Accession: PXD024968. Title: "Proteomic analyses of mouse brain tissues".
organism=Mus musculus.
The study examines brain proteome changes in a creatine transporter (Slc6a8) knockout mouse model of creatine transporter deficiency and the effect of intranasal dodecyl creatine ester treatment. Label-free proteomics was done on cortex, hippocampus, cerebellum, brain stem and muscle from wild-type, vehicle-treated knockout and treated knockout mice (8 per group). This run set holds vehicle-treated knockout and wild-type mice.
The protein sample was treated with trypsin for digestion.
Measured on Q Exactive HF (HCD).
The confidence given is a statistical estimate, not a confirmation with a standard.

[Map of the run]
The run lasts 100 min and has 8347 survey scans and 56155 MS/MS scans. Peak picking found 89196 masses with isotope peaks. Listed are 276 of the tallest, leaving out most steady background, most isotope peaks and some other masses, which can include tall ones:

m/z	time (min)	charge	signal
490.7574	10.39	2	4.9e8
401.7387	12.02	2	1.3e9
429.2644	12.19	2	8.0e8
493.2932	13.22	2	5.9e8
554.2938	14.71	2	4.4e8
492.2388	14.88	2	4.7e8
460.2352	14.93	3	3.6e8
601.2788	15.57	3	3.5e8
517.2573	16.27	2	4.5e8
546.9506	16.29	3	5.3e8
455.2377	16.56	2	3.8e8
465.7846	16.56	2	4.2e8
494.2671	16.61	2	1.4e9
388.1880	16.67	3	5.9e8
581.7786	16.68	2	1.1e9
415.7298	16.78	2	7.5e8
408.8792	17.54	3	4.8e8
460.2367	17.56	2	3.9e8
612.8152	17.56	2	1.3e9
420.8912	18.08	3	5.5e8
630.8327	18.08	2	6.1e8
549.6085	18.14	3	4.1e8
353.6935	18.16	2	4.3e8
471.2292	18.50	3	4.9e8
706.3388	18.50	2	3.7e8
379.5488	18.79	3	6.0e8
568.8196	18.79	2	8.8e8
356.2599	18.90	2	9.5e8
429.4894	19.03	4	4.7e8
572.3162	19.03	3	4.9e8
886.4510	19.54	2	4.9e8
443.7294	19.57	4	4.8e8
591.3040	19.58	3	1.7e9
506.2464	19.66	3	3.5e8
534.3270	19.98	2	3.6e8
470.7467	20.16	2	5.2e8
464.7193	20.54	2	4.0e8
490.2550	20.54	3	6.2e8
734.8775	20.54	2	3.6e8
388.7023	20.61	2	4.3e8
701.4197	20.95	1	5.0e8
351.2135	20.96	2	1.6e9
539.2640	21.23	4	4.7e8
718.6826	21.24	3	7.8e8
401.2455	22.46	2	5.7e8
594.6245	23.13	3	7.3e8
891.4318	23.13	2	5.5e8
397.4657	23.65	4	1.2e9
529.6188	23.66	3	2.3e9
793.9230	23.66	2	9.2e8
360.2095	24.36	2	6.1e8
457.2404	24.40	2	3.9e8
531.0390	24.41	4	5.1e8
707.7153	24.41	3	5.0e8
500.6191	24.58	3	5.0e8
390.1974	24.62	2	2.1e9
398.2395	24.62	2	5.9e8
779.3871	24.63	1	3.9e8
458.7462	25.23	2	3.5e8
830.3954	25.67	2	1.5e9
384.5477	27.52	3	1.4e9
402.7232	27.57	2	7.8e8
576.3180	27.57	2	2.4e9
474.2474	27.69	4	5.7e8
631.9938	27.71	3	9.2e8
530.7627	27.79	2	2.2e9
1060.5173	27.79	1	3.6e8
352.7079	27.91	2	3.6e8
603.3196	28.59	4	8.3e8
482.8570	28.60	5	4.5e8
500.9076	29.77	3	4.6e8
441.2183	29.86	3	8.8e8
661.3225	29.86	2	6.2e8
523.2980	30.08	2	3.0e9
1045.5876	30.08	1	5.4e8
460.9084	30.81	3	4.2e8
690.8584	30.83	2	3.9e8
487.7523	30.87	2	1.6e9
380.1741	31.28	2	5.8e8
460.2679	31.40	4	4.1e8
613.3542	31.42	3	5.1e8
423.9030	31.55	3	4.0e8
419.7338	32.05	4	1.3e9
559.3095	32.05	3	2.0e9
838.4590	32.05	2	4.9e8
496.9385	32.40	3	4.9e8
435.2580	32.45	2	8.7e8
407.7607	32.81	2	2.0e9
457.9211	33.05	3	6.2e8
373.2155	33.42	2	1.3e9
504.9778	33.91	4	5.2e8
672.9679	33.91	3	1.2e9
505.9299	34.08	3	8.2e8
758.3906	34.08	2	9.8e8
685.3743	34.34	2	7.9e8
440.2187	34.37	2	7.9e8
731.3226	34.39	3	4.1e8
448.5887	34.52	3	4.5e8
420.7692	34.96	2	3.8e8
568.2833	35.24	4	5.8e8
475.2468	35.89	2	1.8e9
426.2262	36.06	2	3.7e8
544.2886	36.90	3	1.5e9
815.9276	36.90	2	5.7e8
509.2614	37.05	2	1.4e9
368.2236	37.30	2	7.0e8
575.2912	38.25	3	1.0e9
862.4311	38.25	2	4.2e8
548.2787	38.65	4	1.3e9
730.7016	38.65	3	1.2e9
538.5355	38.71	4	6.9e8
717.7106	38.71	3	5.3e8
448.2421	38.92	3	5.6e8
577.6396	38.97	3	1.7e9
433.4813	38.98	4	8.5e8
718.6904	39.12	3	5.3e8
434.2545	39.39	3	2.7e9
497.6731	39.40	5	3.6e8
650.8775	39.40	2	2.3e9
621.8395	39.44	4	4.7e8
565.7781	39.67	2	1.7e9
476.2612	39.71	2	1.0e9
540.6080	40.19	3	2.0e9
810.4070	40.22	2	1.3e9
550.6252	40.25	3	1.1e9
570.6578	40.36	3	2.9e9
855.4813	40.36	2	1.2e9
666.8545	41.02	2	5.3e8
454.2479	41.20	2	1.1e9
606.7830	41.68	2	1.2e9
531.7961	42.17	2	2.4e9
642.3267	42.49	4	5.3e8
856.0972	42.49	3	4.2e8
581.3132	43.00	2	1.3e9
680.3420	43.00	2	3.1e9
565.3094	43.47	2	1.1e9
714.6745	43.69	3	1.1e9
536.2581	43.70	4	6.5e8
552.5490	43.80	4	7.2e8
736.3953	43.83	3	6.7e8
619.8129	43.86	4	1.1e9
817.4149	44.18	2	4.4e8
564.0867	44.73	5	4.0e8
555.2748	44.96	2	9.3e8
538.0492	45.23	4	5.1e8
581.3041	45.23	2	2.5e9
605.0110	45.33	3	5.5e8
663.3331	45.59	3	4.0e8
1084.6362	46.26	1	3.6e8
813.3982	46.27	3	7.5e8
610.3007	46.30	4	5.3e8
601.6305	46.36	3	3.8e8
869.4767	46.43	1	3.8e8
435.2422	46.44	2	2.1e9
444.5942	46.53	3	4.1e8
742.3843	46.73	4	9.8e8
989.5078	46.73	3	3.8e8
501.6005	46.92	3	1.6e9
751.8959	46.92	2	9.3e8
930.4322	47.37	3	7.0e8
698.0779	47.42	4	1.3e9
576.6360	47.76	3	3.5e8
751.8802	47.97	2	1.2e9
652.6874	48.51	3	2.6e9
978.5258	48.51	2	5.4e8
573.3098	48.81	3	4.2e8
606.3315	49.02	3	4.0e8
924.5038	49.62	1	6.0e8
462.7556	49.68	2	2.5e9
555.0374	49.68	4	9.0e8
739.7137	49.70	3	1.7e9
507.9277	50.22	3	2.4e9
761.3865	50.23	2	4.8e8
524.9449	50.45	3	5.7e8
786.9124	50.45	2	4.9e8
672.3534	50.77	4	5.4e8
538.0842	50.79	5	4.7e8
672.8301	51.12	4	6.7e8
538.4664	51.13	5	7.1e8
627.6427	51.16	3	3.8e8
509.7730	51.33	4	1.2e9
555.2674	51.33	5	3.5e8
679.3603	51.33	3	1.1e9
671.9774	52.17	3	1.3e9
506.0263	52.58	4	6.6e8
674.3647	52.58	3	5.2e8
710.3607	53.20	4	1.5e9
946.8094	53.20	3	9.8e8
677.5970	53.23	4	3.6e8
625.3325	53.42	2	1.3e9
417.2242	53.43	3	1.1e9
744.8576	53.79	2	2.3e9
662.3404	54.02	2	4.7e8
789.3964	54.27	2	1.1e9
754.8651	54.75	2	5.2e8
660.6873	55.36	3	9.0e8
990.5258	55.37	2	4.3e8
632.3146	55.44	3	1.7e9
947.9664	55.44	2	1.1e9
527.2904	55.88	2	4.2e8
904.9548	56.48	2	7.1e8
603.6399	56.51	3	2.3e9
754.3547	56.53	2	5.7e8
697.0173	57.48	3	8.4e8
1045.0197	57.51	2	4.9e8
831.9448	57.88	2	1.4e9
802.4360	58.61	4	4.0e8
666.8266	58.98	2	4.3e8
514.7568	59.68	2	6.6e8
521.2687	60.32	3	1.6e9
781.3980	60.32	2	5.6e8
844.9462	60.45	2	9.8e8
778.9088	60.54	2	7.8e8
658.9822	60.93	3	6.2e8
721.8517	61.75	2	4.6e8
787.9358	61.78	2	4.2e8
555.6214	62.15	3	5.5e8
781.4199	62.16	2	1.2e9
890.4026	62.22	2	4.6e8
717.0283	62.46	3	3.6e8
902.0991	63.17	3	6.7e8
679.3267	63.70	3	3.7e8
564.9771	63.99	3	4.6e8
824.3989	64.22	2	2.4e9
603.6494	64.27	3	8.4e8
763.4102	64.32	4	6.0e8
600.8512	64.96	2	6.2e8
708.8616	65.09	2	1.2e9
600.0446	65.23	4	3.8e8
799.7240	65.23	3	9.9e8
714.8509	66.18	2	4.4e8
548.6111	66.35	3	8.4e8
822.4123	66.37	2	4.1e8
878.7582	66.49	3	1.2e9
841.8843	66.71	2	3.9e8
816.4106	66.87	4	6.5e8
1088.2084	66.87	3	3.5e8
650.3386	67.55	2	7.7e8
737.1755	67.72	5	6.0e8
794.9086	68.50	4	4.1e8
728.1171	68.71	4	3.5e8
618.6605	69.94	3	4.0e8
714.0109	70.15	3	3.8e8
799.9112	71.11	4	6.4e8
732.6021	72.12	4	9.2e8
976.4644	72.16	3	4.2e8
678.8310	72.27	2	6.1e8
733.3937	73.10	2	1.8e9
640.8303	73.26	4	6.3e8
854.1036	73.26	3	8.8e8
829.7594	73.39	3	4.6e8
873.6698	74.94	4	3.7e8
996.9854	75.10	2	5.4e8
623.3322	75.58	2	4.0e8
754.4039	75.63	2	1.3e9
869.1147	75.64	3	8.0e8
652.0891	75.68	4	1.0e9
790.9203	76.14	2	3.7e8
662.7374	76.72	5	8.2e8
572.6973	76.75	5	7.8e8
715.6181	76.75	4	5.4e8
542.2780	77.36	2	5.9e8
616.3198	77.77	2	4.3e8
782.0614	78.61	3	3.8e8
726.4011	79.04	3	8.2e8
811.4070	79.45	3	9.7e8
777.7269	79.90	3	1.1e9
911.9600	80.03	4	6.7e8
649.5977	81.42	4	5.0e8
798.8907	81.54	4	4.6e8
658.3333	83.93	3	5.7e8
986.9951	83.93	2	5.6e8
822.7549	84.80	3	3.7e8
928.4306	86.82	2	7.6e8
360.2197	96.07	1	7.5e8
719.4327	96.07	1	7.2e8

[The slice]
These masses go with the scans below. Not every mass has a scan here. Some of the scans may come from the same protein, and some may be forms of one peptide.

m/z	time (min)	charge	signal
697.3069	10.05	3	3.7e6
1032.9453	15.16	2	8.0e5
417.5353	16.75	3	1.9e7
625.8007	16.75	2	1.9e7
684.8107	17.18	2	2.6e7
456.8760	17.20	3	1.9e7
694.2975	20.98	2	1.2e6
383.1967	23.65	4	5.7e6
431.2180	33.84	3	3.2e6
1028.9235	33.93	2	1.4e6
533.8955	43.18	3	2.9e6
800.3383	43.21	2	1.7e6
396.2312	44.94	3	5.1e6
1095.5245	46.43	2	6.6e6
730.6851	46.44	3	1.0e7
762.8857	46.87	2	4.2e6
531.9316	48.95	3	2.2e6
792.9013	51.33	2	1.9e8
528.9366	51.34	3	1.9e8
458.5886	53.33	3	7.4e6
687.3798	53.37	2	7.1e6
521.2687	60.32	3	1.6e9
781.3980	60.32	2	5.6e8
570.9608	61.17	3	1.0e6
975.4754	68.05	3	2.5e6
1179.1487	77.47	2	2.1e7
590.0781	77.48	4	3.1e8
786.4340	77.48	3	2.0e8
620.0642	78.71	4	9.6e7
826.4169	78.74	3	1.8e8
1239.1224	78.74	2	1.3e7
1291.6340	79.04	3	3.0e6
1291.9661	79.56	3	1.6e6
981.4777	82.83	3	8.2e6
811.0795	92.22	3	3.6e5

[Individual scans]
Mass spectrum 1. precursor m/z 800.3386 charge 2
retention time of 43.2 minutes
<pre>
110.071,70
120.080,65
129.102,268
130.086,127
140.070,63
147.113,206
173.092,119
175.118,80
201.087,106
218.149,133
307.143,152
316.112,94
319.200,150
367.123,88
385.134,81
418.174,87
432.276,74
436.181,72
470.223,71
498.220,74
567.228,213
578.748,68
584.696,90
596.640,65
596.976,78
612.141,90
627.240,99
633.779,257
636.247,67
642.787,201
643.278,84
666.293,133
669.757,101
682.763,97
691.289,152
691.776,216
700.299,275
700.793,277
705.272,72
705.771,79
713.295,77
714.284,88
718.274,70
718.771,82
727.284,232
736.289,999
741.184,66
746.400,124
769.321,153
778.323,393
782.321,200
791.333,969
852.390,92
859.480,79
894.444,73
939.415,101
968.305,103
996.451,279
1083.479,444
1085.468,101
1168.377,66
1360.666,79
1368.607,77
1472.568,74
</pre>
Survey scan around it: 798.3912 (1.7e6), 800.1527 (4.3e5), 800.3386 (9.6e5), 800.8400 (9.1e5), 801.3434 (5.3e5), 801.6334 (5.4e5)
Peak annotations: parent-H2O^2 (791.333), y_12^2 (700.299), y_1-H2O (129.102), y_11-H2O^2 (633.779), y_12-NH3^2 (691.776), y_1 (147.113), y_11^2 (642.787), y_12-H2O^2 (691.289), y_3 (319.200), y_2 (218.149), y_1-NH3 (130.086), y_7 (746.400), a_2 (173.092), b_2 (201.087), b_8 (968.305), b_3 (316.112), b_5 (612.141), y_8 (859.480), y_4 (432.276), b_6 (741.184), b_10 (1168.377)
Candidate peptides:
  AEDEEEINAELTAK + a calcium ion in place of two protons (+37.947 Da) (site open) (confidence 90%)
Protein: Myosin-4 (Myh4, Q5SX39) (or a close relative)

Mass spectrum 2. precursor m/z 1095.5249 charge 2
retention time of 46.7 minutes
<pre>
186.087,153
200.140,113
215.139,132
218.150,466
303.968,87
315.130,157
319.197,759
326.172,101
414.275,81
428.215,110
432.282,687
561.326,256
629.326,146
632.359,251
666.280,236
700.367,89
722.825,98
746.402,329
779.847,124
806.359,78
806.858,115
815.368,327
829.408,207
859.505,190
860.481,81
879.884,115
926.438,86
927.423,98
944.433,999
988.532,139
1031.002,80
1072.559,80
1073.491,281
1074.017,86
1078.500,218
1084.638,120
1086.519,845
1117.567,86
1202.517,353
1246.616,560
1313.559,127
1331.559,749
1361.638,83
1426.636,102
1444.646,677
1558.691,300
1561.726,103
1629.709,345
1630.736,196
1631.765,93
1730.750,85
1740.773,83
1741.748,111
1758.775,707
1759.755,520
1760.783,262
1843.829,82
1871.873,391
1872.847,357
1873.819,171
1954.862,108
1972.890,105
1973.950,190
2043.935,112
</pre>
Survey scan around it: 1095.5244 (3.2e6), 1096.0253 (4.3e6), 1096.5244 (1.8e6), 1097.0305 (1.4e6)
Relative to scan 1, this peptide measures about 590.37 Da heavier. The peaks in common include that scan's y_2, y_3, y_4 and y_7. Shifted by that mass: that scan's b_5 to 1202.517 (b_10 here), b_6 to 1331.559 (b_11 here), b_8 to 1558.691 (b_13 here), b_10 to 1758.775 (b_15 here).
Peak annotations: b_8 (944.433), parent-H2O^2 (1086.519), y_3 (319.197), b_11 (1331.559), b_15 (1758.775), y_4 (432.282), b_12 (1444.646), y_11 (1246.616), y_2 (218.150), b_16 (1871.873), b_10 (1202.517), b_14 (1629.709), y_7 (746.402), b_14^2 (815.368), b_13 (1558.691), b_9 (1073.491), y_5 (561.326), y_6 (632.359), b_11^2 (666.280), b_7 (829.408), internal-NAE (315.130), internal-NA (186.087), b_5 (629.326), y_9 (988.532), a_2 (215.139), b_11-H2O (1313.559), b_13^2 (779.847), b_15^2 (879.884), b_14-NH3^2 (806.858), y_2-H2O (200.140), b_18 (2043.935), b_15-NH3 (1741.748), internal-EINA (428.215), b_17-H2O (1954.862), b_17 (1972.890), y_14 (1561.726), b_12-H2O (1426.636), b_3-H2O (326.172), b_12^2 (722.825), b_6 (700.367), y_10 (1117.567), y_12 (1361.638), b_15-H2O (1740.773), y_4-H2O (414.275), y_18^2 (1031.002), b_14-H2O^2 (806.359)
Candidate peptides:
  ELTERAEDEEEINAELTAK (confidence 99%)
Protein: Myosin-4 (Myh4, Q5SX39)

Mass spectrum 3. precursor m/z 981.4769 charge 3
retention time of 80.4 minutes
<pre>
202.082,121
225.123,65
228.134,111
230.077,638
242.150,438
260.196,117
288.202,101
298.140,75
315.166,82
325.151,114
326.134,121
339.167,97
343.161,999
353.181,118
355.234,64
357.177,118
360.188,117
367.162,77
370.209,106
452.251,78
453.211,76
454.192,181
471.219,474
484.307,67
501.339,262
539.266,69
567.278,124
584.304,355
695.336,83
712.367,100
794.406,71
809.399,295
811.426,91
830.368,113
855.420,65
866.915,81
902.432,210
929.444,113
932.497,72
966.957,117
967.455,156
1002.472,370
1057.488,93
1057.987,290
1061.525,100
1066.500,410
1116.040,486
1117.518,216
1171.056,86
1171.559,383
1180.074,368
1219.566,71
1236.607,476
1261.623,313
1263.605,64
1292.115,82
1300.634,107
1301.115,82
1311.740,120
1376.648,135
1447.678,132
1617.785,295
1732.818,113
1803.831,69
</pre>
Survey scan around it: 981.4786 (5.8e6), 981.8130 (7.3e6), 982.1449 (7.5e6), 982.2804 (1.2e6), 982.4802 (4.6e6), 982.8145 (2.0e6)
Peak annotations: b_3 (343.161), b_2 (230.077), y_20^2 (1116.040), y_22^2 (1236.607), b_4 (471.219), internal-LQ (242.150), y_19^2 (1066.500), y_21-NH3^2 (1171.559), y_18^2 (1002.472), y_21^2 (1180.074), b_5 (584.304), y_10 (1261.623), y_14^2 (809.399), y_14 (1617.785), y_19-NH3^2 (1057.987), y_4 (501.339), y_16^2 (902.432), b_4-NH3 (454.192), y_17^2 13C (967.455), y_11 (1376.648), y_12 (1447.678), b_5-NH3 (567.278), a_2 (202.082), b_3-NH3 (326.134), internal-DLQ (357.177), y_2 (260.196), y_17^2 (966.957), b_3-H2O (325.151), y_15 (1732.818), internal-QV (228.134), y_23^2 (1300.634), internal-QLQ (370.209), b_6 (712.367), y_19-H2O^2 (1057.488), b_7 (811.426), y_21-H2O^2 (1171.056), b_6-NH3 (695.336), a_3 (315.166), y_23-NH3^2 (1292.115), y_15^2 (866.915), b_4-H2O (453.211), y_7 (932.497), b_7-NH3 (794.406), y_4-NH3 (484.307), internal-LQL (355.234)
Candidate peptides:
  NDLQLQVQAEADGLADAEERC[+57.0215]DQLIK (confidence 99%)
Protein: Myosin-4 (Myh4, Q5SX39)

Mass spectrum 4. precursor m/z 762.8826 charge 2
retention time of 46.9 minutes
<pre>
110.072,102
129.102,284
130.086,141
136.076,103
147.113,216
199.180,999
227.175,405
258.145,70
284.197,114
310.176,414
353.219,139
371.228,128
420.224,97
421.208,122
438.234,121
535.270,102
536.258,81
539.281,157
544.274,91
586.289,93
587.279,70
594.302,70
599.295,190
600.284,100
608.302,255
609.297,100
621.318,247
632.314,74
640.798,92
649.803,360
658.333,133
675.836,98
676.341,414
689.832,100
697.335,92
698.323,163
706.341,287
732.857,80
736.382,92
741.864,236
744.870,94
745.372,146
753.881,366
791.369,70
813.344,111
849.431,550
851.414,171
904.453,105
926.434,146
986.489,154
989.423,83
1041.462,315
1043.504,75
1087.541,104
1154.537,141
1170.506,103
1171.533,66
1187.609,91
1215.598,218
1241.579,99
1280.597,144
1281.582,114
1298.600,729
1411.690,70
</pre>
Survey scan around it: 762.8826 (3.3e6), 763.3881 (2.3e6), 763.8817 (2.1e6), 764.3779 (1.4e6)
Peak annotations: a_2 (199.180), y_11 (1298.600), b_8 (849.431), y_5 (676.341), y_2 (310.176), b_2 (227.175), parent-H2O^2 (753.881), y_11^2 (649.803), y_8 (1041.462), y_12^2 (706.341), y_1-H2O (129.102), b_11^2 (608.302), b_6 (621.318), b_11 (1215.598), y_1 (147.113), b_11-H2O^2 (599.295), y_4 (539.281), b_9 (986.489), y_11-H2O (1280.597), y_9 (1154.537), y_1-NH3 (130.086), b_4-H2O (353.219), y_5-H2O (658.333), b_4 (371.228), y_3-NH3 (421.208), y_3 (438.234), y_11-NH3 (1281.582), b_3 (284.197), y_7 (904.453), b_10 (1087.541), Imm-Y (136.076), b_10-H2O^2 (535.270), Imm-H (110.072), b_12^2 (689.832), y_10 (1241.579), y_3-H2O (420.224), y_11-H2O^2 (640.798), y_12-H2O^2 (697.335), b_10^2 (544.274), a_11 (1187.609), internal-LGS (258.145), y_6 (791.369), y_12 (1411.690)
Candidate peptides:
  LLGSIDIDHTQYK and a sodium ion in place of a proton (+21.982 Da), position not fixed by the fragments (confidence 90%)
Protein: Myosin-4 (Myh4, Q5SX39) (or a close relative)

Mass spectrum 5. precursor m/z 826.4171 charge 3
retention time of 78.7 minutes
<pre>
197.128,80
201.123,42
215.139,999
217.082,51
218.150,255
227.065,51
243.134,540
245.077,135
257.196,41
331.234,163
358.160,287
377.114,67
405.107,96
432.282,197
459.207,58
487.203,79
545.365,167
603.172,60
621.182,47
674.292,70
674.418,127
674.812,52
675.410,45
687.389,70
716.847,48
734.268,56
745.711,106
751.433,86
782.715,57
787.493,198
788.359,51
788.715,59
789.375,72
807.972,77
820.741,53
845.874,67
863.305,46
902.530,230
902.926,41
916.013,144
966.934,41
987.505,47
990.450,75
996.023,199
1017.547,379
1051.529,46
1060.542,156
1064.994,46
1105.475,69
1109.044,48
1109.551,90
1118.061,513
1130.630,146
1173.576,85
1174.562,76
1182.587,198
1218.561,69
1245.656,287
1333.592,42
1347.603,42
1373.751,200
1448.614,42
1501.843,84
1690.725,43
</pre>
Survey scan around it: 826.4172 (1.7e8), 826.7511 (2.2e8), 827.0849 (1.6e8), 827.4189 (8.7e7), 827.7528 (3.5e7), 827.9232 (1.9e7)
Peak annotations: a_2 (215.139), b_2 (243.134), y_19^2 (1118.061), y_9 (1017.547), y_11 (1245.656), b_3 (358.160), y_2 (218.150), y_8 (902.530), y_12 (1373.751), y_17^2 (996.023), y_20^2 (1182.587), y_7 (787.493), y_4 (432.282), y_5 (545.365), y_3 (331.234), y_18^2 (1060.542), y_10 (1130.630), y_16^2 (916.013), internal-ED (245.077), y_6 (674.418), y_19^3 (745.711), internal-DEC[+57.0215] (405.107), y_19-NH3^2 (1109.551), y_13^2 (751.433), y_20-H2O^2 (1173.576), y_13 (1501.843), b_4 (487.203), y_14^2 (807.972), y_12^2 (687.389), b_14^2 (845.874), internal-EC[+57.0215]S (377.114), a_4 (459.207), b_6 (734.268), parent-NH3^3 (820.741), internal-ED-H2O (227.065), internal-SE (217.082), b_13^2 (788.359), y_19-H2O^2 (1109.044), y_17-NH3^2 (987.505), b_18-H2O^2 (1064.994), b_7 (863.305), y_18-H2O^2 (1051.529), b_14 (1690.725), b_11 (1347.603), y_2-NH3 (201.123), internal-KK (257.196), b_16^2 (966.934)
Candidate peptides:
  LEDEC[+57.0215]SELKKDIDDLELTLAK (confidence 99%)
Protein: Myosin-4 (Myh4, Q5SX39) (or a close relative)

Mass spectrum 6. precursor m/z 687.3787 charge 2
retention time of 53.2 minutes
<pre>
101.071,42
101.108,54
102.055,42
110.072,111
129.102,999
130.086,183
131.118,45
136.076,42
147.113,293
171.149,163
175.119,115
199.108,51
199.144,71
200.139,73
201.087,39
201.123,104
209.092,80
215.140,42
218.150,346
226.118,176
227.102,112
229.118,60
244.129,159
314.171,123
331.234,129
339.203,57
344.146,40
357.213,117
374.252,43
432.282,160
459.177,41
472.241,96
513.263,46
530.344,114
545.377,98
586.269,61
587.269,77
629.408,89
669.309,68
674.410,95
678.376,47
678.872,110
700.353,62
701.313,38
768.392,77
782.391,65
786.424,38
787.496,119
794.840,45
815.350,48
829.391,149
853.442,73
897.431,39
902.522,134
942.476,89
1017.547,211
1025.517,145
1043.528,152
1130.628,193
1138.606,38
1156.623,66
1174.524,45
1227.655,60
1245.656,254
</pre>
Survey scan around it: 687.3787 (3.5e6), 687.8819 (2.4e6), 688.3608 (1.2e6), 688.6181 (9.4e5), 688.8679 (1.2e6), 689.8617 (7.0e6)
Compared with scan 5, the neutral mass is about 1103.49 Da lighter. Shared peaks include scan 5's y_3, y_4, y_6, y_7, y_8, y_9, y_10 and y_11.
Peak annotations: y_1-H2O (129.102), y_2 (218.150), y_1 (147.113), y_11 (1245.656), y_9 (1017.547), y_10 (1130.628), y_1-NH3 (130.086), b_2-H2O (226.118), y_4 (432.282), b_2 (244.129), b_9 (1043.528), b_7 (829.391), b_9-H2O (1025.517), y_8 (902.522), y_3 (331.234), y_7 (787.496), b_3 (357.213), b_2-NH3 (227.102), parent-NH3^2 (678.872), y_2-NH3 (201.123), b_4 (472.241), y_6 (674.410), b_8 (942.476), b_5 (587.269), y_2-H2O (200.139), b_10 (1156.623), b_6 (700.353), internal-DI (229.118), b_11 (1227.655), b_3-H2O (339.203), a_1 (101.108), parent-H2O^2 (678.376), b_9-H2O^2 (513.263), Imm-E (102.055), internal-LT (215.140), internal-DID (344.146), b_10-H2O (1138.606)
Candidate peptides:
  KDIDDLELTLAK (confidence 99%)
Protein: Myosin-4 (Myh4, Q5SX39) (or a close relative)

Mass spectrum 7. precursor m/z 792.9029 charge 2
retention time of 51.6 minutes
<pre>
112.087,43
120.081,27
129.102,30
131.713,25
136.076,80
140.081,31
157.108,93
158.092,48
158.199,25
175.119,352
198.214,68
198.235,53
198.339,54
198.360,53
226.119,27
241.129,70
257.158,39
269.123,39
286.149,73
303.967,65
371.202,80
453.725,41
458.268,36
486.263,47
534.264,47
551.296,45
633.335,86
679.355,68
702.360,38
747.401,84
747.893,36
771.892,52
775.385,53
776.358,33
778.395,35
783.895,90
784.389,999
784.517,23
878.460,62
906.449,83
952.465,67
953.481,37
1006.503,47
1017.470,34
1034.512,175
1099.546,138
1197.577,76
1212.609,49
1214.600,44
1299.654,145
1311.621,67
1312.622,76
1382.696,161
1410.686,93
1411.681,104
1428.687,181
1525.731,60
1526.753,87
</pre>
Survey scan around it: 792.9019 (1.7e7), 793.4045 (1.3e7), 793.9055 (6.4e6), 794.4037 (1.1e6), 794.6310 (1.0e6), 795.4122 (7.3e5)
Peak annotations: parent-NH3^2 (784.389), y_1 (175.119), y_11 (1428.687), b_8 (1034.512), a_11 (1382.696), y_10 (1299.654), y_8 (1099.546), y_11-NH3 (1411.681), y_1-H2O (157.108), b_11 (1410.686), parent-H2O^2 (783.895), b_5 (633.335), b_7 (906.449), Imm-Y (136.076), y_3-NH3 (371.202), b_10 13C (1312.622), b_9 (1197.577), b_2 (286.149), y_5 (679.355), y_7 (952.465), b_10 (1311.621), a_7 (878.460), y_9 (1212.609), y_1-NH3 (158.092), b_4 (486.263), y_4-NH3 (534.264), y_4 (551.296), Imm-R-NH3 (112.087), b_7^2 (453.725), b_2-NH3 (269.123), y_2-NH3 (257.158), b_8-NH3 (1017.470), Imm-F (120.081)
Candidate peptides:
  RESIFC[+57.0215]IQYNVR (confidence 99%)
Protein: Myosin-4 (Myh4, Q5SX39) (or a close relative)

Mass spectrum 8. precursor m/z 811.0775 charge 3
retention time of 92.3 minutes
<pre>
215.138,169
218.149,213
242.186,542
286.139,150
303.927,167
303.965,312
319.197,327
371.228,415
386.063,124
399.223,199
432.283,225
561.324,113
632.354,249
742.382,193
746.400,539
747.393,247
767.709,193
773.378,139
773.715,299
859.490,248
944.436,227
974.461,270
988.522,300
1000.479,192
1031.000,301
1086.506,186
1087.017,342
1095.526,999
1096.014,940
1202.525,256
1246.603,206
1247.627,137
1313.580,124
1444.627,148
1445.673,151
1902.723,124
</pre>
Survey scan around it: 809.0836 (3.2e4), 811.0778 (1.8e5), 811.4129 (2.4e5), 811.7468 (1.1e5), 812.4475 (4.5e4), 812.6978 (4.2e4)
Against scan 2, the neutral mass is about 241.18 Da heavier. Recurring here: scan 2's y_3, y_4, y_5, y_6, y_7, y_9, y_11 and y_18^2. Moved by the same mass, divided by the ion's charge: that scan's b_15^2 to 1000.479 (b_17^2 here).
Peak annotations: y_19^2 (1095.526), b_2 (242.186), y_7 (746.400), b_3 (371.228), y_19-NH3^2 (1087.017), y_3 (319.197), y_18^2 (1031.000), y_9 (988.522), y_20^3 13C (773.715), y_17^2 (974.461), y_6 (632.354), y_8 (859.490), y_4 (432.283), y_2 (218.149), y_11 (1246.603), b_17^2 (1000.479), y_19-H2O^2 (1086.506), internal-LT (215.138), y_20^3 (773.378), y_5 (561.324)
Candidate peptides:
  IKELTERAEDEEEINAELTAK (confidence 99%)
Protein: Myosin-4 (Myh4, Q5SX39)

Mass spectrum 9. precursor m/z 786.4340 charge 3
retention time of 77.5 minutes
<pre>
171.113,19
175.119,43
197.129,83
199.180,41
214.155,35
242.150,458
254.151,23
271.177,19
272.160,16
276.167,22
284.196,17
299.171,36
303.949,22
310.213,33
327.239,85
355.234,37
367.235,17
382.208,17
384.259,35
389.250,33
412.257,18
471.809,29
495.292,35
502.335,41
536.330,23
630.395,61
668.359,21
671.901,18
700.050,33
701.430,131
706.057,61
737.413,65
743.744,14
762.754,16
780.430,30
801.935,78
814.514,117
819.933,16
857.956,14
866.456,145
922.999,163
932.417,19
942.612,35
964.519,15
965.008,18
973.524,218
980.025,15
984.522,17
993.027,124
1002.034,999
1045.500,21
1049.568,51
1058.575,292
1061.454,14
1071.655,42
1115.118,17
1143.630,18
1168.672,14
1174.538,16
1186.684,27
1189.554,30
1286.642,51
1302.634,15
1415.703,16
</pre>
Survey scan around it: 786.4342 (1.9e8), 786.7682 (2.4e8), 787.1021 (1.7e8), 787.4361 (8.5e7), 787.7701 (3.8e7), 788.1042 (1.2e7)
Peak annotations: y_17^2 (1002.034), b_3 (242.150), y_18^2 (1058.575), y_16^2 (973.524), y_15^2 (922.999), y_14^2 (866.456), y_6 (701.430), y_17-H2O^2 (993.027), y_7 (814.514), a_4 (327.239), y_13^2 (801.935), y_12^2 (737.413), y_5 (630.395), y_18^3 (706.057), b_12 (1286.642), y_18-H2O^2 (1049.568), y_1 (175.119), y_9 (1071.655), y_4 (502.335), b_4 (355.234), a_5 (384.259), y_8 (942.612), b_6-H2O (495.292), a_3 (214.155), y_3 (389.250), parent-H2O^3 (780.430), y_8^2 (471.809), y_10 (1186.684), y_9^2 (536.330), internal-LGT-H2O (254.151), y_2 (276.167), internal-GL (171.113), y_16-NH3^2 (965.008), b_5 (412.257), y_20^2 (1143.630), y_11^2 (671.901), y_19^2 (1115.118), internal-GLL (284.196), b_15-H2O^2 (819.933), internal-LGT (272.160), y_20^3 (762.754), y_16-H2O^2 (964.519), y_19^3 (743.744), y_10-H2O (1168.672)
Candidate peptides:
  AGLLGTLEEMRDEKLAQLITR (confidence 99%)
Protein: Myosin-4 (Myh4, Q5SX39)

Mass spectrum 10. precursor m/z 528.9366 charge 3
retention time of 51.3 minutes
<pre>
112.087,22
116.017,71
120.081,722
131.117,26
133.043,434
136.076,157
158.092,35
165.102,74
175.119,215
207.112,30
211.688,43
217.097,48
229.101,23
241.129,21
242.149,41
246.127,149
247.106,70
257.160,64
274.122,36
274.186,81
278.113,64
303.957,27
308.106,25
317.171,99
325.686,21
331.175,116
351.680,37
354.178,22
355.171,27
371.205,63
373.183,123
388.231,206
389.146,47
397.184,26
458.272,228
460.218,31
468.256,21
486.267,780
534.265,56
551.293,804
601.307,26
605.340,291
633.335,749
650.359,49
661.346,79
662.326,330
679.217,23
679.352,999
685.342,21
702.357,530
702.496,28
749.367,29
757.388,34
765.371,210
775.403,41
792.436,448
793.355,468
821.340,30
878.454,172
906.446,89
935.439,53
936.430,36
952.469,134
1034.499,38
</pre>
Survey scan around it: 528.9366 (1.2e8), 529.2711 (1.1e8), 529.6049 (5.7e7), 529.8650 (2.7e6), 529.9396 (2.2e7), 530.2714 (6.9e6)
Same neutral mass as scan 7, at another charge and at about the same time. Shared peaks include that scan's b_4, b_5, b_7, b_8, y_1, y_4, y_5 and y_7.
Peak annotations: y_5 (679.352), y_4 (551.293), b_4 (486.267), b_5 (633.335), Imm-F (120.081), y_6 (792.436), Imm-C(cam) (133.043), y_5-NH3 (662.326), a_5 (605.340), a_4 (458.272), y_1 (175.119), y_3 (388.231), a_7 (878.454), Imm-Y (136.076), internal-C[+57.0215]I-CO (246.127), y_7 (952.469), b_3 (373.183), b_5^2 (317.171), b_7 (906.446), y_2 (274.186), y_2-NH3 (257.160), internal-YN (278.113), y_3-NH3 (371.205), y_4-NH3 (534.265), y_7-NH3 (935.439), internal-IQ (242.149), y_6-NH3 (775.403), b_8 (1034.499), internal-C[+57.0215]I (274.122), y_1-NH3 (158.092), b_3-H2O (355.171), b_6^2 (397.184), internal-FC[+57.0215] (308.106), Imm-R-NH3 (112.087), b_4-H2O (468.256)
Candidate peptides:
  RESIFC[+57.0215]IQYNVR (confidence 99%)
Protein: Myosin-4 (Myh4, Q5SX39) (or a close relative)

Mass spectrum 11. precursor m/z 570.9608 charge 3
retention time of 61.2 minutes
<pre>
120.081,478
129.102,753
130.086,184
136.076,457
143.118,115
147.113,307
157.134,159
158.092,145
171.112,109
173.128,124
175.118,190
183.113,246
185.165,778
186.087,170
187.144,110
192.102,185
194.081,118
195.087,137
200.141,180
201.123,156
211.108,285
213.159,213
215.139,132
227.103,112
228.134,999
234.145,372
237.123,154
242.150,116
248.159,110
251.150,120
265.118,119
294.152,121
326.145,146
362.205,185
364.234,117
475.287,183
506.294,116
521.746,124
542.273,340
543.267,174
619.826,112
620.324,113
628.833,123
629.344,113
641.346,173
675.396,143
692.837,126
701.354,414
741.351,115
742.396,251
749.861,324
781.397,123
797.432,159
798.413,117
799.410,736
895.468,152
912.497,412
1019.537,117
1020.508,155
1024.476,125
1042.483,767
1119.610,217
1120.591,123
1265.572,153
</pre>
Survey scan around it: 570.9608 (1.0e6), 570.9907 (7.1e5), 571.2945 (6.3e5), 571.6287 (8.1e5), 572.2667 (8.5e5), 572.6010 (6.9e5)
Peak annotations: a_2 (185.165), y_9 (1042.483), y_1-H2O (129.102), Imm-F (120.081), y_2 (234.145), y_14^2 (749.861), y_1 (147.113), b_2 (213.159), y_1-NH3 (130.086), y_13^2 (692.837), y_9-H2O (1024.476), y_9^2 (521.746), y_14-NH3^2 (741.351)
Candidate peptides:
  VLNASAIPEGQFIDSK and a sodium ion in place of a proton (+21.982 Da), position not fixed by the fragments (confidence 40%)
Protein: Myosin-4 (Myh4, Q5SX39) (or a close relative), if the peptide is right

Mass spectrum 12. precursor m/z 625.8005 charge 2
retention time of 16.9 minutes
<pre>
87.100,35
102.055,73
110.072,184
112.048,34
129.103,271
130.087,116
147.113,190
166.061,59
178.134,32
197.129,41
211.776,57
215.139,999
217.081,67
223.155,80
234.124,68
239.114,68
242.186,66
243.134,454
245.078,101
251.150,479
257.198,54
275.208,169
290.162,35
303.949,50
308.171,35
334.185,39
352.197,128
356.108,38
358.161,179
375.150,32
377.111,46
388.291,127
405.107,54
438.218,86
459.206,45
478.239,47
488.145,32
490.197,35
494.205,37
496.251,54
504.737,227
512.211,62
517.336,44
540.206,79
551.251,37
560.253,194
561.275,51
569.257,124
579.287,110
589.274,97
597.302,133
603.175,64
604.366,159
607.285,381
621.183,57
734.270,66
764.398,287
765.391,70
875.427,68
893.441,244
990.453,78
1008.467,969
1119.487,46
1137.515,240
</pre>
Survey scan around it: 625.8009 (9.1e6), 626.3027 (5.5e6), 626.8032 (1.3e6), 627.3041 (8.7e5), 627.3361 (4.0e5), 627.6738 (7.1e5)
Compared with scan 5, this peptide measures about 1226.64 Da lighter. Shared peaks include scan 5's b_2, b_3 and b_6. Moved by the same mass, divided by the ion's charge: that scan's y_12 to 147.113 (y_1 here), y_13 to 275.208 (y_2 here), y_19^2 to 504.737 (y_8^2 here), y_20^2 to 569.257 (y_9^2 here).
Peak annotations: a_2 (215.139), y_8 (1008.467), b_2 (243.134), y_6 (764.398), y_1-H2O (129.103), y_7 (893.441), y_9 (1137.515), y_8^2 (504.737), y_9-H2O^2 (560.253), y_1 (147.113), b_3 (358.161), y_2 (275.208), y_5 (604.366), y_3 (388.291), y_9^2 (569.257), y_1-NH3 (130.087), internal-ED (245.078), y_7-H2O^2 (438.218), y_8-H2O (990.453), Imm-E (102.055), y_7-H2O (875.427), internal-SE (217.081), b_6 (734.270), internal-LK (242.186), y_2-H2O (257.198), internal-DEC[+57.0215] (405.107), internal-EC[+57.0215]S (377.111), y_4 (517.336), internal-C[+57.0215]SEL (490.197)
Candidate peptides:
  LEDEC[+57.0215]SELKK (confidence 99%)
Protein: Myosin-4 (Myh4, Q5SX39) (or a close relative)

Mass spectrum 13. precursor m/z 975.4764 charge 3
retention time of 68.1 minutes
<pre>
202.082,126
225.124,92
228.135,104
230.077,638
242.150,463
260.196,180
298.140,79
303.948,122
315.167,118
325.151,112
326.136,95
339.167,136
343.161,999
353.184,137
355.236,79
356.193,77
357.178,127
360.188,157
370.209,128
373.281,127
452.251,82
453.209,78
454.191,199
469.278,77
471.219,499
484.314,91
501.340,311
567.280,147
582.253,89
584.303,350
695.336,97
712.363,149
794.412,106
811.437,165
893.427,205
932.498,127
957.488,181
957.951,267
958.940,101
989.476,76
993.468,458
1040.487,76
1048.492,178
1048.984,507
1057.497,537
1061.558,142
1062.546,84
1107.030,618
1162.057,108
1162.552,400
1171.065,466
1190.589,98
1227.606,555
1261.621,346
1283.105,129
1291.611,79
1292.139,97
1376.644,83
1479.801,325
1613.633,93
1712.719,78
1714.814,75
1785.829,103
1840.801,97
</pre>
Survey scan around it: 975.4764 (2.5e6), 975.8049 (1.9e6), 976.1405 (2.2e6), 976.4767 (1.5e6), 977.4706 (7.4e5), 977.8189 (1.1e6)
Against scan 3, this peptide measures about 18.00 Da lighter. Recurring here: that scan's b_5, b_6, b_7, y_2, y_4, y_7, y_10 and y_11. Shifted by that mass, divided by the ion's charge: that scan's y_15 to 1714.814, y_16^2 to 893.427, y_17^2 to 957.951, y_18^2 to 993.468, y_19^2 to 1057.497.
Peak annotations: b_3 (343.161), b_2 (230.077), y_20^2 (1107.030), y_22^2 (1227.606), y_19^2 (1057.497), y_19-NH3^2 (1048.984), b_4 (471.219), y_21^2 (1171.065), internal-LQ (242.150), y_18^2 (993.468), y_21-NH3^2 (1162.552), b_5 (584.303), y_10 (1261.621), y_4 (501.340), y_17^2 (957.951), y_16^2 (893.427), b_4-NH3 (454.191), y_2 (260.196), y_19-H2O^2 (1048.492), b_7 (811.437), b_6 (712.363), b_5-NH3 (567.280), y_8 (1061.558), internal-AD[-18.0106]GL (339.167), y_23-NH3^2 (1283.105), internal-QLQ (370.209), internal-DLQ (357.178), y_7 (932.498), y_3 (373.281), a_2 (202.082), a_3 (315.167), b_3-H2O (325.151), y_21-H2O^2 (1162.057), b_7-NH3 (794.412), internal-QV (228.135), y_16 (1785.829), y_9 (1190.589), b_6-NH3 (695.336), b_3-NH3 (326.136), y_4-NH3 (484.314), y_11 (1376.644), y_23^2 (1291.611), internal-LQL (355.236), b_4-H2O (453.209), internal-QVQ (356.193), internal-QLQV (469.278), y_15 (1714.814)
Candidate peptides:
  NDLQLQVQAEAD[-18.0106]GLADAEERC[+57.0215]DQLIK (confidence 75%)
  NDLQLQVQAEADGLAD[-18.0106]AEERC[+57.0215]DQLIK (confidence 10%)
Too few site-determining ions to place the modification firmly.
Protein: Myosin-4 (Myh4, Q5SX39)

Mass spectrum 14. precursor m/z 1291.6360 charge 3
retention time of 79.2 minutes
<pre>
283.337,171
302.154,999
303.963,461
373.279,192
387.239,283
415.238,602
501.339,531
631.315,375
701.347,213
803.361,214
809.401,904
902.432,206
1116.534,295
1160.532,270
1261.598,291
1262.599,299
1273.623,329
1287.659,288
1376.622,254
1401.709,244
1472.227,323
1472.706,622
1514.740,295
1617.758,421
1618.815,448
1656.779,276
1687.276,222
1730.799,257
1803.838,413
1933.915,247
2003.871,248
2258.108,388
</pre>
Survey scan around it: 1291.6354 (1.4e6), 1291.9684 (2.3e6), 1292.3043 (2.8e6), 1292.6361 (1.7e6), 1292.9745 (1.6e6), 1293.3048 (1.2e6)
Relative to scan 3, this peptide measures about 930.48 Da heavier. The peaks in common include scan 3's y_4, y_10, y_11, y_14^2 and y_16^2. Shifted by that mass: scan 3's b_2 to 1160.532 (b_10 here), b_3 to 1273.623 (b_11 here), b_4 to 1401.709 (b_12 here).
Peak annotations: b_3 (302.154), y_14^2 (809.401), b_4 (415.238), y_4 (501.339), y_16 (1803.838), y_10^2 (631.315), b_11 (1273.623), y_10 13C (1262.599), y_10 (1261.598), b_10 (1160.532), y_11 (1376.622), b_12 (1401.709), b_12^2 (701.347), y_16^2 (902.432), y_3 (373.279)
Candidate peptides:
  MVALMQEKNDLQLQVQAEADGLADAEERC[+57.0215]DQLIK (confidence 90%)
Protein: Myosin-4 (Myh4, Q5SX39)

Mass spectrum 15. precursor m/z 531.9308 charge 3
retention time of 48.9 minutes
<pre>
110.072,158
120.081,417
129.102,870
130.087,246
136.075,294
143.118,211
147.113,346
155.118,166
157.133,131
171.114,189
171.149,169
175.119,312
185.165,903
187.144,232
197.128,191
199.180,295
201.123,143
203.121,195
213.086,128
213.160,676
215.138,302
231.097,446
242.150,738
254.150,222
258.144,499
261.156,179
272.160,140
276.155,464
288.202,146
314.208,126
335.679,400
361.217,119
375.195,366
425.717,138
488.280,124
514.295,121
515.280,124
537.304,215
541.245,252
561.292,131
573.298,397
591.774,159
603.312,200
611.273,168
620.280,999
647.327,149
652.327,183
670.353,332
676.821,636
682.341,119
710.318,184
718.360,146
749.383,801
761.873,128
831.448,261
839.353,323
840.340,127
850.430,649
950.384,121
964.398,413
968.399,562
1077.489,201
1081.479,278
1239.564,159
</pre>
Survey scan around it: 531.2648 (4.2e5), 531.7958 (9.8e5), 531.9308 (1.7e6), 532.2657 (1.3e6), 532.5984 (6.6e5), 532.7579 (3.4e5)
Relative to scan 9, this peptide measures about 763.51 Da lighter. Recurring here: scan 9's b_3. Moved by the same mass, divided by the ion's charge: scan 9's y_15^2 to 541.245 (y_8^2 here), y_16^2 to 591.774 (y_9^2 here), y_17^2 to 620.280 (y_10^2 here), y_18^2 to 676.821 (y_11^2 here), y_20^2 to 761.873 (y_13^2 here).
Peak annotations: y_10^2 (620.280), y_1-H2O (129.102), b_3 (242.150), y_11^2 (676.821), y_7 (968.399), y_2-H2O (258.144), y_2 (276.155), y_1 (147.113), y_6 (839.353), y_8 (1081.479), y_8^2 (541.245), y_1-NH3 (130.087), internal-LGT-H2O (254.150), y_5 (710.318), y_10-H2O^2 (611.273), y_10 (1239.564), y_9^2 (591.774), internal-LGT (272.160), y_13^2 (761.873), y_7-H2O (950.384)
Candidate peptides:
  AGLLGTLEEM[+31.9898]RDEK (confidence 85%)
Protein: Myosin-4 (Myh4, Q5SX39)

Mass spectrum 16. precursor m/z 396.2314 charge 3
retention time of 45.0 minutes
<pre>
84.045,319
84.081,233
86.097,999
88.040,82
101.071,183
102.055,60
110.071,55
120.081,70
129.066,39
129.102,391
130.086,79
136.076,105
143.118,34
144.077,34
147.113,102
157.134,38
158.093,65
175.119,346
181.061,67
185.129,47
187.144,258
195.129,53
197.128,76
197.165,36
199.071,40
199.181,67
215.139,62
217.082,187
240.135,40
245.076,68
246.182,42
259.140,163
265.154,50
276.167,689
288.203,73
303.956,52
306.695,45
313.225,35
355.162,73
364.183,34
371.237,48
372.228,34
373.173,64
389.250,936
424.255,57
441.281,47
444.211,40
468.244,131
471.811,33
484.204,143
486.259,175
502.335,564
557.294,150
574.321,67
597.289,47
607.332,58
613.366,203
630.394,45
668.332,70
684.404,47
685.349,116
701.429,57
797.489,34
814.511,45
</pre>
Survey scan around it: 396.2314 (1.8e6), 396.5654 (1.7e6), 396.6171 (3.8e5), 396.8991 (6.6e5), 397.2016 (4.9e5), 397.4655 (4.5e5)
Peak annotations: Imm-L/I (86.097), y_3 (389.250), y_2 (276.167), y_4 (502.335), y_1 (175.119), Imm-E-H2O (84.045), internal-IT-CO (187.144), Imm-K-NH3 (84.081), y_5-NH3 (613.366), a_2 (217.082), Imm-Q (101.071), b_4 (486.259), y_2-NH3 (259.140), b_5 (557.294), b_4-H2O (468.244), b_6 (685.349), a_1 (88.040), internal-IT-H2O (197.128), b_3-H2O (355.162), b_6-NH3 (668.332), b_2 (245.076), y_1-NH3 (158.093), b_3 (373.173), internal-IT (215.139), Imm-E (102.055), y_6 (701.429), y_3^2 (195.129), y_3-H2O (371.237), internal-KLAQ (441.281), y_6-NH3 (684.404), internal-LA (185.129), y_5-H2O^2 (306.695), y_7 (814.511), y_5 (630.394), internal-LA-CO (157.134), internal-KLA (313.225), y_3-NH3 (372.228), y_7-NH3 (797.489), y_8^2 (471.811)
Candidate peptides:
  DEKLAQLITR (confidence 50%)
  DEKLAQIITR (confidence 50%)
I/L variants: identical fragment masses.
Protein: Myosin-4 (Myh4, Q5SX39) (or a close relative)

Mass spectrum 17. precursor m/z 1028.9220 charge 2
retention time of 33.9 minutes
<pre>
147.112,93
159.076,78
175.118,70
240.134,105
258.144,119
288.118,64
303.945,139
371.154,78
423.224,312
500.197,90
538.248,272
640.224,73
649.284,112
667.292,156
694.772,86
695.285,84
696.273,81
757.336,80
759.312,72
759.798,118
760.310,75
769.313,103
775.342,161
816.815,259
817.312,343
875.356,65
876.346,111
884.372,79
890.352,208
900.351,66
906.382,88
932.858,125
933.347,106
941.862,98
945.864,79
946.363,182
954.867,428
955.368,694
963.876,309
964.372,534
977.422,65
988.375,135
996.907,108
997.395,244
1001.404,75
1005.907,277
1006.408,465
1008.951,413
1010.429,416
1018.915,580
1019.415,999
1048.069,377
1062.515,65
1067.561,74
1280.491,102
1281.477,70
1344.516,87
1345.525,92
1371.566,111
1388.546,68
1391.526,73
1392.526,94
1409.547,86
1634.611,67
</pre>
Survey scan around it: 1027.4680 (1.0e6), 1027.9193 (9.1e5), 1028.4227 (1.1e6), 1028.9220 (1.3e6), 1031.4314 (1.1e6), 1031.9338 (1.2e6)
Peak annotations: y_3 (423.224), y_4 (538.248), b_7 (775.342), y_2-H2O (258.144), y_1 (147.112), b_5-H2O (500.197), b_8 (906.382), b_7-H2O (757.336), b_2 (159.076), b_4-H2O (371.154), b_13^2 (760.310), b_14 (1634.611), b_9 (977.422), b_3 (288.118)
Candidate peptides:
  SAETEKEMANM[+15.9949]KEDFEK with an aluminium ion in place of three protons (+23.958 Da); the site is not settled (confidence 40%)
Protein: Myosin-4 (Myh4, Q5SX39), if the peptide is right

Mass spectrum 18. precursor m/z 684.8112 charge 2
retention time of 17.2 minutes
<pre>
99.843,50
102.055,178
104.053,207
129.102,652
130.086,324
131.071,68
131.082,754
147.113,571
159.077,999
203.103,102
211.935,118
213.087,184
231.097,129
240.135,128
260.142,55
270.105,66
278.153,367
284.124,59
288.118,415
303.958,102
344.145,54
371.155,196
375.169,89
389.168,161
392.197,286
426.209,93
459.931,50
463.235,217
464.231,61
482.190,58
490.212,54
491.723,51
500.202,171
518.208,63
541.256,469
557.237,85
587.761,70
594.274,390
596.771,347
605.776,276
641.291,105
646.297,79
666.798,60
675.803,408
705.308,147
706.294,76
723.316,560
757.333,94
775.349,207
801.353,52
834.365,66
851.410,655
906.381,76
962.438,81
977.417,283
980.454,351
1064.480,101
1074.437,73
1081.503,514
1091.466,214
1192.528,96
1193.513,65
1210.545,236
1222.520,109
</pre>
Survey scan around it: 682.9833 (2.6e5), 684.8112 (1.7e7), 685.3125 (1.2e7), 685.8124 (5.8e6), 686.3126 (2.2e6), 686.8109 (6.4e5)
Peak annotations: b_2 (159.077), a_2 (131.082), y_7 (851.410), y_1-H2O (129.102), y_1 (147.113), y_6 (723.316), y_9 (1081.503), y_9^2 (541.256), b_3 (288.118), parent-H2O^2 (675.803), y_5 (594.274), y_2 (278.153), y_8 (980.454), y_10-H2O^2 (596.771), y_1-NH3 (130.086), y_3 (392.197), b_9 (977.417), y_10^2 (605.776), y_10 (1210.545), y_4 (463.235), b_10 (1091.466), Imm-M (104.053), b_7 (775.349), b_4-H2O (371.155), internal-ET-H2O (213.087), Imm-E (102.055), b_5-H2O (500.202), b_4 (389.168), y_6-H2O (705.308), internal-ET (231.097), y_11^2 (641.291), internal-ET-CO (203.103), y_9-NH3 (1064.480), y_10-H2O (1192.528), b_7-H2O (757.333), y_7^2 (426.209), y_3-NH3 (375.169), y_8-H2O (962.438), y_6-NH3 (706.294), b_8 (906.381), b_10-NH3 (1074.437), b_3-H2O (270.105), y_10-NH3 (1193.513), b_5 (518.208), y_2-H2O (260.142), a_5 (490.212)
Candidate peptides:
  SAETEKEMANMK (confidence 99%)
Protein: Myosin-4 (Myh4, Q5SX39) (or a close relative)

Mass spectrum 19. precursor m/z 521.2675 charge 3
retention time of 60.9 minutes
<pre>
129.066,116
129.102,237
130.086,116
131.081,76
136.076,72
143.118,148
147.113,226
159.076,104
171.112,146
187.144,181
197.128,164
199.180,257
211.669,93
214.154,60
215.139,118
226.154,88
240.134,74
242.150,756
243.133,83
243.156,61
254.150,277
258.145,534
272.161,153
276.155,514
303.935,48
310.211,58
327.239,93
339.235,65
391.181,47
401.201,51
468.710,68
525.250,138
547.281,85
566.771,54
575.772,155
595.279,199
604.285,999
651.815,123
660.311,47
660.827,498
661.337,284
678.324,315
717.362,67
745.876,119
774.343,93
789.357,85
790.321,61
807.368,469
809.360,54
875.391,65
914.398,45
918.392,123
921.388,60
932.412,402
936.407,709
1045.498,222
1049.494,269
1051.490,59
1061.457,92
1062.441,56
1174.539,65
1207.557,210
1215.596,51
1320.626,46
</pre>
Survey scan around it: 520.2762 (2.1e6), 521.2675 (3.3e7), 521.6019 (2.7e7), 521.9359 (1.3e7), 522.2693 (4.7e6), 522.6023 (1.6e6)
Compared with scan 15, the neutral mass is about 31.99 Da lighter. The peaks in common include scan 15's b_3, y_1 and y_2. Moved by the same mass, divided by the ion's charge: that scan's y_5 to 678.324, y_6 to 807.368, y_7 to 936.407, y_8 to 1049.494, y_8^2 to 525.250.
Peak annotations: y_10^2 (604.285), b_3 (242.150), y_7 (936.407), y_2-H2O (258.145), y_2 (276.155), y_11^2 (660.827), y_6 (807.368), y_5 (678.324), internal-LGT-H2O (254.150), y_8 (1049.494), y_1-H2O (129.102), y_1 (147.113), y_10 (1207.557), y_10-H2O^2 (595.279), internal-TL-CO (187.144), internal-TL-H2O (197.128), y_9^2 (575.772), internal-LGT (272.161), internal-GL-CO (143.118), internal-GL (171.112), y_8^2 (525.250), y_11-H2O^2 (651.815), y_7-H2O (918.392), y_13^2 (745.876), internal-TL (215.139), y_1-NH3 (130.086), b_2 (129.066), internal-GT (159.076), y_4 (547.281), y_6-H2O (789.357), internal-LE (243.133), internal-GT-CO (131.081), y_7^2 (468.710), y_12^2 (717.362), a_3 (214.154), y_9-H2O^2 (566.771), internal-GTLE (401.201), y_3 (391.181), y_5-H2O (660.311)
Candidate peptides:
  AGLLGTLEEMRDEK (confidence 99%)
Protein: Myosin-4 (Myh4, Q5SX39)

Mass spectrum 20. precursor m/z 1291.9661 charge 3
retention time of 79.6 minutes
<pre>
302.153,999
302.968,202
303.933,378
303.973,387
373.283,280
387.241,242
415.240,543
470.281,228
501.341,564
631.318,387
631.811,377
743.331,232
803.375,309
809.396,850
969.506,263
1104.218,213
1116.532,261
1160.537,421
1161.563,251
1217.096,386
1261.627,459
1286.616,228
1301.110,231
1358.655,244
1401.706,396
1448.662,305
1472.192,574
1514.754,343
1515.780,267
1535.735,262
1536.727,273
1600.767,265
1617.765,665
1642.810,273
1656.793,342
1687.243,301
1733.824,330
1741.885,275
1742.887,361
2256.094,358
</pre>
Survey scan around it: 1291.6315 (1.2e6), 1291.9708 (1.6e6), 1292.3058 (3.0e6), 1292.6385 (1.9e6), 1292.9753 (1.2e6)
Relative to scan 14, this peptide measures about 0.99 Da heavier. The peaks in common include that scan's b_3, b_4, b_10, b_12, y_3, y_4, y_10^2 and y_14^2.
Peak annotations: b_3 (302.153), y_14^2 (809.396), y_14 (1617.765), y_26^2 (1472.192), y_4 (501.341), b_4 (415.240), y_10 (1261.627), b_10 (1160.537), b_12 (1401.706), y_10^2 (631.318), b_15 13C (1742.887), b_13 (1514.754), b_7 (803.375), b_30^2 (1687.243), y_3 (373.283), b_15 (1741.885), b_14 (1642.810), y_28^2 (1600.767), y_20^2 (1116.532), y_11-H2O (1358.655), a_4 (387.241), y_23^2 (1301.110)
Candidate peptides:
  MVALMQEKNDLQLQVQ[+0.9840]AEADGLADAEERC[+57.0215]DQLIK (confidence 60%)
  MVALMQEKNDLQLQVQAEADGLADAEERC[+57.0215]DQLIK at M+1 (confidence 15%)
Either deamidation, or the instrument picked a heavier isotope.
Protein: Myosin-4 (Myh4, Q5SX39), if the peptide is right

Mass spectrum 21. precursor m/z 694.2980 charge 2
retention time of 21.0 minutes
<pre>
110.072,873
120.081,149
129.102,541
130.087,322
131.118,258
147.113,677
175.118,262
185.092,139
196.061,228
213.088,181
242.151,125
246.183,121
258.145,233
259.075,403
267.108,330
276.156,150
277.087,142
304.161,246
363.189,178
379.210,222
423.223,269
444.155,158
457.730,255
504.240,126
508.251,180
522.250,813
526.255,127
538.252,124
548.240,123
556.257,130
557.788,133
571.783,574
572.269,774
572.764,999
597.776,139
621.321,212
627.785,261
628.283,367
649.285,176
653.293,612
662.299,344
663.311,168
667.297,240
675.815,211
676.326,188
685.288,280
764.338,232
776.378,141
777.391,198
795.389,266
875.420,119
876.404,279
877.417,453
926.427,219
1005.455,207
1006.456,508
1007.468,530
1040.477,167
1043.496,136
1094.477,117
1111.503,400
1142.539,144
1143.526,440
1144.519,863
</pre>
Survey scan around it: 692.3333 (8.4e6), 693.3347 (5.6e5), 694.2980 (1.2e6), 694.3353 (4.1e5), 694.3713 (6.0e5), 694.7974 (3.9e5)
Peak annotations: y_1 (147.113), y_1-H2O (129.102), b_2-H2O (259.075), y_9 (1111.503), parent-CH4SO^2 (662.299), y_1-NH3 (130.087), parent-H2O^2 (685.288), y_3 (423.223), y_6 (795.389), y_5 (667.297), y_2-H2O (258.145), y_7 (926.427), y_6-H2O (777.391), b_2-CH4SO (213.088), y_5-H2O (649.285), y_8 (1040.477), b_4-H2O (444.155), y_2 (276.156), Imm-F (120.081), b_2 (277.087), y_9^2 (556.257), y_4 (538.252), y_9-NH3 (1094.477)
Candidate peptides:
  EM[+15.9949]ANMKEDFEK (confidence 99%)
Protein: Myosin-4 (Myh4, Q5SX39)

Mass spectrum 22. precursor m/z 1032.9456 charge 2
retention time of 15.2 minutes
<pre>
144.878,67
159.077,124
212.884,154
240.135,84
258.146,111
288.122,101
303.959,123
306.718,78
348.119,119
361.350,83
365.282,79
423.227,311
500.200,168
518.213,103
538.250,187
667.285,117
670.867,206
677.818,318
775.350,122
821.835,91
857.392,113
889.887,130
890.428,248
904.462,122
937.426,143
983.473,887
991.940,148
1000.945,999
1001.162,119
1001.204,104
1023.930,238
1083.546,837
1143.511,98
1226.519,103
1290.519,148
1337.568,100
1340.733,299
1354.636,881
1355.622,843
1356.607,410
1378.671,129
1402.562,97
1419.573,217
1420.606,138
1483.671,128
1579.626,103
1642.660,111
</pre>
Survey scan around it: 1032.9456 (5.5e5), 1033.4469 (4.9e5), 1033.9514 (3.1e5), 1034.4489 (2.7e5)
Compared with scan 21, the neutral mass is about 677.30 Da heavier. The peaks in common include that scan's y_3, y_4 and y_5.
Peak annotations: parent-CH4SO^2 (1000.945), y_3 (423.227), parent-H2O^2 (1023.930), y_11 (1419.573), y_4 (538.250), b_5-H2O (500.200), y_10 (1290.519), y_12-CH4SO (1483.671), b_2 (159.077), b_7 (775.350), y_5 (667.285), y_2-H2O (258.146), b_14 (1642.660), b_5 (518.213), b_3 (288.122), y_9 (1143.511), y_11-NH3 (1402.562), b_14^2 (821.835)
Candidate peptides:
  SAETEKEM[+15.9949]ANM[+31.9898]KEDFEK (confidence 85%)
Protein: Myosin-4 (Myh4, Q5SX39)

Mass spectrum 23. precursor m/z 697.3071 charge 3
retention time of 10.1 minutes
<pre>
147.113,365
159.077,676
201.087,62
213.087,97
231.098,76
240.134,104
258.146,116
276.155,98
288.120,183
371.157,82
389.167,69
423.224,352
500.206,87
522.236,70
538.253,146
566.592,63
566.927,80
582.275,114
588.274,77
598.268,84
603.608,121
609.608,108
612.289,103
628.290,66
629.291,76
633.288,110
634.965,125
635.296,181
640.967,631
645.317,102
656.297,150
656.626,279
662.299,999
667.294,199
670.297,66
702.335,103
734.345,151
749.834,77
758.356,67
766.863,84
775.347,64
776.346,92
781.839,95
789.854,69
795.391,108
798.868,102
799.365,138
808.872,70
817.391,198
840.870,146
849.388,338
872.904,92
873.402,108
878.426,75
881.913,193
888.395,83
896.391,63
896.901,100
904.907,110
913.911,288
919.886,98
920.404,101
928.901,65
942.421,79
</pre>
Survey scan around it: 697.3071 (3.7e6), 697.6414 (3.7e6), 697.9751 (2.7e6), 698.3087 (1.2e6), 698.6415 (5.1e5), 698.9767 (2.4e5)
Peak annotations: b_2 (159.077), y_1 (147.113), y_3 (423.224), y_5 (667.294), b_3 (288.120), y_4 (538.253), y_2-H2O (258.146), y_6 (795.391), y_2 (276.155), b_4-H2O (371.157), y_7 (942.421), y_7-CH4SO (878.426), b_4 (389.167), b_6-H2O (628.290), b_7 (775.347)
Candidate peptides:
  SAETEKEM[+57.0215]ANM[+15.9949]KEDFEK (confidence 45%)
  SAETEK[+57.0215]EMANM[+15.9949]KEDFEK (confidence 20%)
Too few site-determining ions to place the modification firmly.
Protein: Myosin-4 (Myh4, Q5SX39), if the peptide is right

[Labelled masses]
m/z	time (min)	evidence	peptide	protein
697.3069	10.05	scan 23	SAETEKEM[+57.0215]ANM[+15.9949]KEDFEK (only a guess)	Myh4, if the peptide is right
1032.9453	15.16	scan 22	SAETEKEM[+15.9949]ANM[+31.9898]KEDFEK	Myh4
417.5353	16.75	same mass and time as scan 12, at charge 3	LEDEC[+57.0215]SELKK	Myh4 (or a close relative)
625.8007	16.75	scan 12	LEDEC[+57.0215]SELKK	Myh4 (or a close relative)
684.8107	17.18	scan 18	SAETEKEMANMK	Myh4 (or a close relative)
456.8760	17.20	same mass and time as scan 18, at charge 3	SAETEKEMANMK	Myh4 (or a close relative)
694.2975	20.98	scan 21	EM[+15.9949]ANMKEDFEK	Myh4
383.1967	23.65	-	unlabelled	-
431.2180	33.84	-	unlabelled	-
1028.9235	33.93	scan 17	SAETEKEMANM[+15.9949]KEDFEK plus an aluminium ion in place of three protons (+23.958 Da), site not determined (only a guess)	Myh4, if the peptide is right
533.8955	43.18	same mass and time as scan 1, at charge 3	AEDEEEINAELTAK with a calcium ion in place of two protons (+37.947 Da) (unlocalised)	Myh4 (or a close relative)
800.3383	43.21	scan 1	AEDEEEINAELTAK, carrying a calcium ion in place of two protons (+37.947 Da) at an undetermined site	Myh4 (or a close relative)
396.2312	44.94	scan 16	DEKLAQLITR (I or L uncertain)	Myh4 (or a close relative)
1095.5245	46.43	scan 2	ELTERAEDEEEINAELTAK	Myh4
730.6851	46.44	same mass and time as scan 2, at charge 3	ELTERAEDEEEINAELTAK	Myh4
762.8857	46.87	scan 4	LLGSIDIDHTQYK with a sodium ion in place of a proton (+21.982 Da) (unlocalised)	Myh4 (or a close relative)
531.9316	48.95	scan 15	AGLLGTLEEM[+31.9898]RDEK	Myh4
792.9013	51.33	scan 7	RESIFC[+57.0215]IQYNVR	Myh4 (or a close relative)
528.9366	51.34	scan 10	RESIFC[+57.0215]IQYNVR	Myh4 (or a close relative)
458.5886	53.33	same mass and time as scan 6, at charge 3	KDIDDLELTLAK	Myh4 (or a close relative)
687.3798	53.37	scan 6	KDIDDLELTLAK	Myh4 (or a close relative)
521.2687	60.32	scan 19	AGLLGTLEEMRDEK	Myh4
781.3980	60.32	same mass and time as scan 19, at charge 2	AGLLGTLEEMRDEK	Myh4
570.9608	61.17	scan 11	VLNASAIPEGQFIDSK with a sodium ion in place of a proton (+21.982 Da) (unlocalised) (only a guess)	Myh4 (or a close relative), if the peptide is right
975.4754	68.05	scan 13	NDLQLQVQAEAD[-18.0106]GLADAEERC[+57.0215]DQLIK (site uncertain)	Myh4
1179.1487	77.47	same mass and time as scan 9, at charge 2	AGLLGTLEEMRDEKLAQLITR	Myh4
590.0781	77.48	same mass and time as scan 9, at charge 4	AGLLGTLEEMRDEKLAQLITR	Myh4
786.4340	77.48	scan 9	AGLLGTLEEMRDEKLAQLITR	Myh4
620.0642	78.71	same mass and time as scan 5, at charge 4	LEDEC[+57.0215]SELKKDIDDLELTLAK	Myh4 (or a close relative)
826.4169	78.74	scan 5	LEDEC[+57.0215]SELKKDIDDLELTLAK	Myh4 (or a close relative)
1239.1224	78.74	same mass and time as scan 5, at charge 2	LEDEC[+57.0215]SELKKDIDDLELTLAK	Myh4 (or a close relative)
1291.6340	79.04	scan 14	MVALMQEKNDLQLQVQAEADGLADAEERC[+57.0215]DQLIK	Myh4
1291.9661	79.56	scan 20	MVALMQEKNDLQLQVQ[+0.9840]AEADGLADAEERC[+57.0215]DQLIK (uncertain)	Myh4, if the peptide is right
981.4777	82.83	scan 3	NDLQLQVQAEADGLADAEERC[+57.0215]DQLIK	Myh4
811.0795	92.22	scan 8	IKELTERAEDEEEINAELTAK	Myh4

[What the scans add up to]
- Scans 1, 2, 3, 4, 5, 6, 7, 8, 9, 10, 12, 13, 14, 15, 16, 18, 19, 21 and 22: 16 peptides of Myosin-4 (Myh4, Q5SX39). These scans cover residues 749-761, 771-791, 812-823, 846-862, 881-914, 923-943 and 947-967 of its 1939 residues. 8 of the peptides could also come from a close relative. Scans 11, 17, 20 and 23 may belong here too.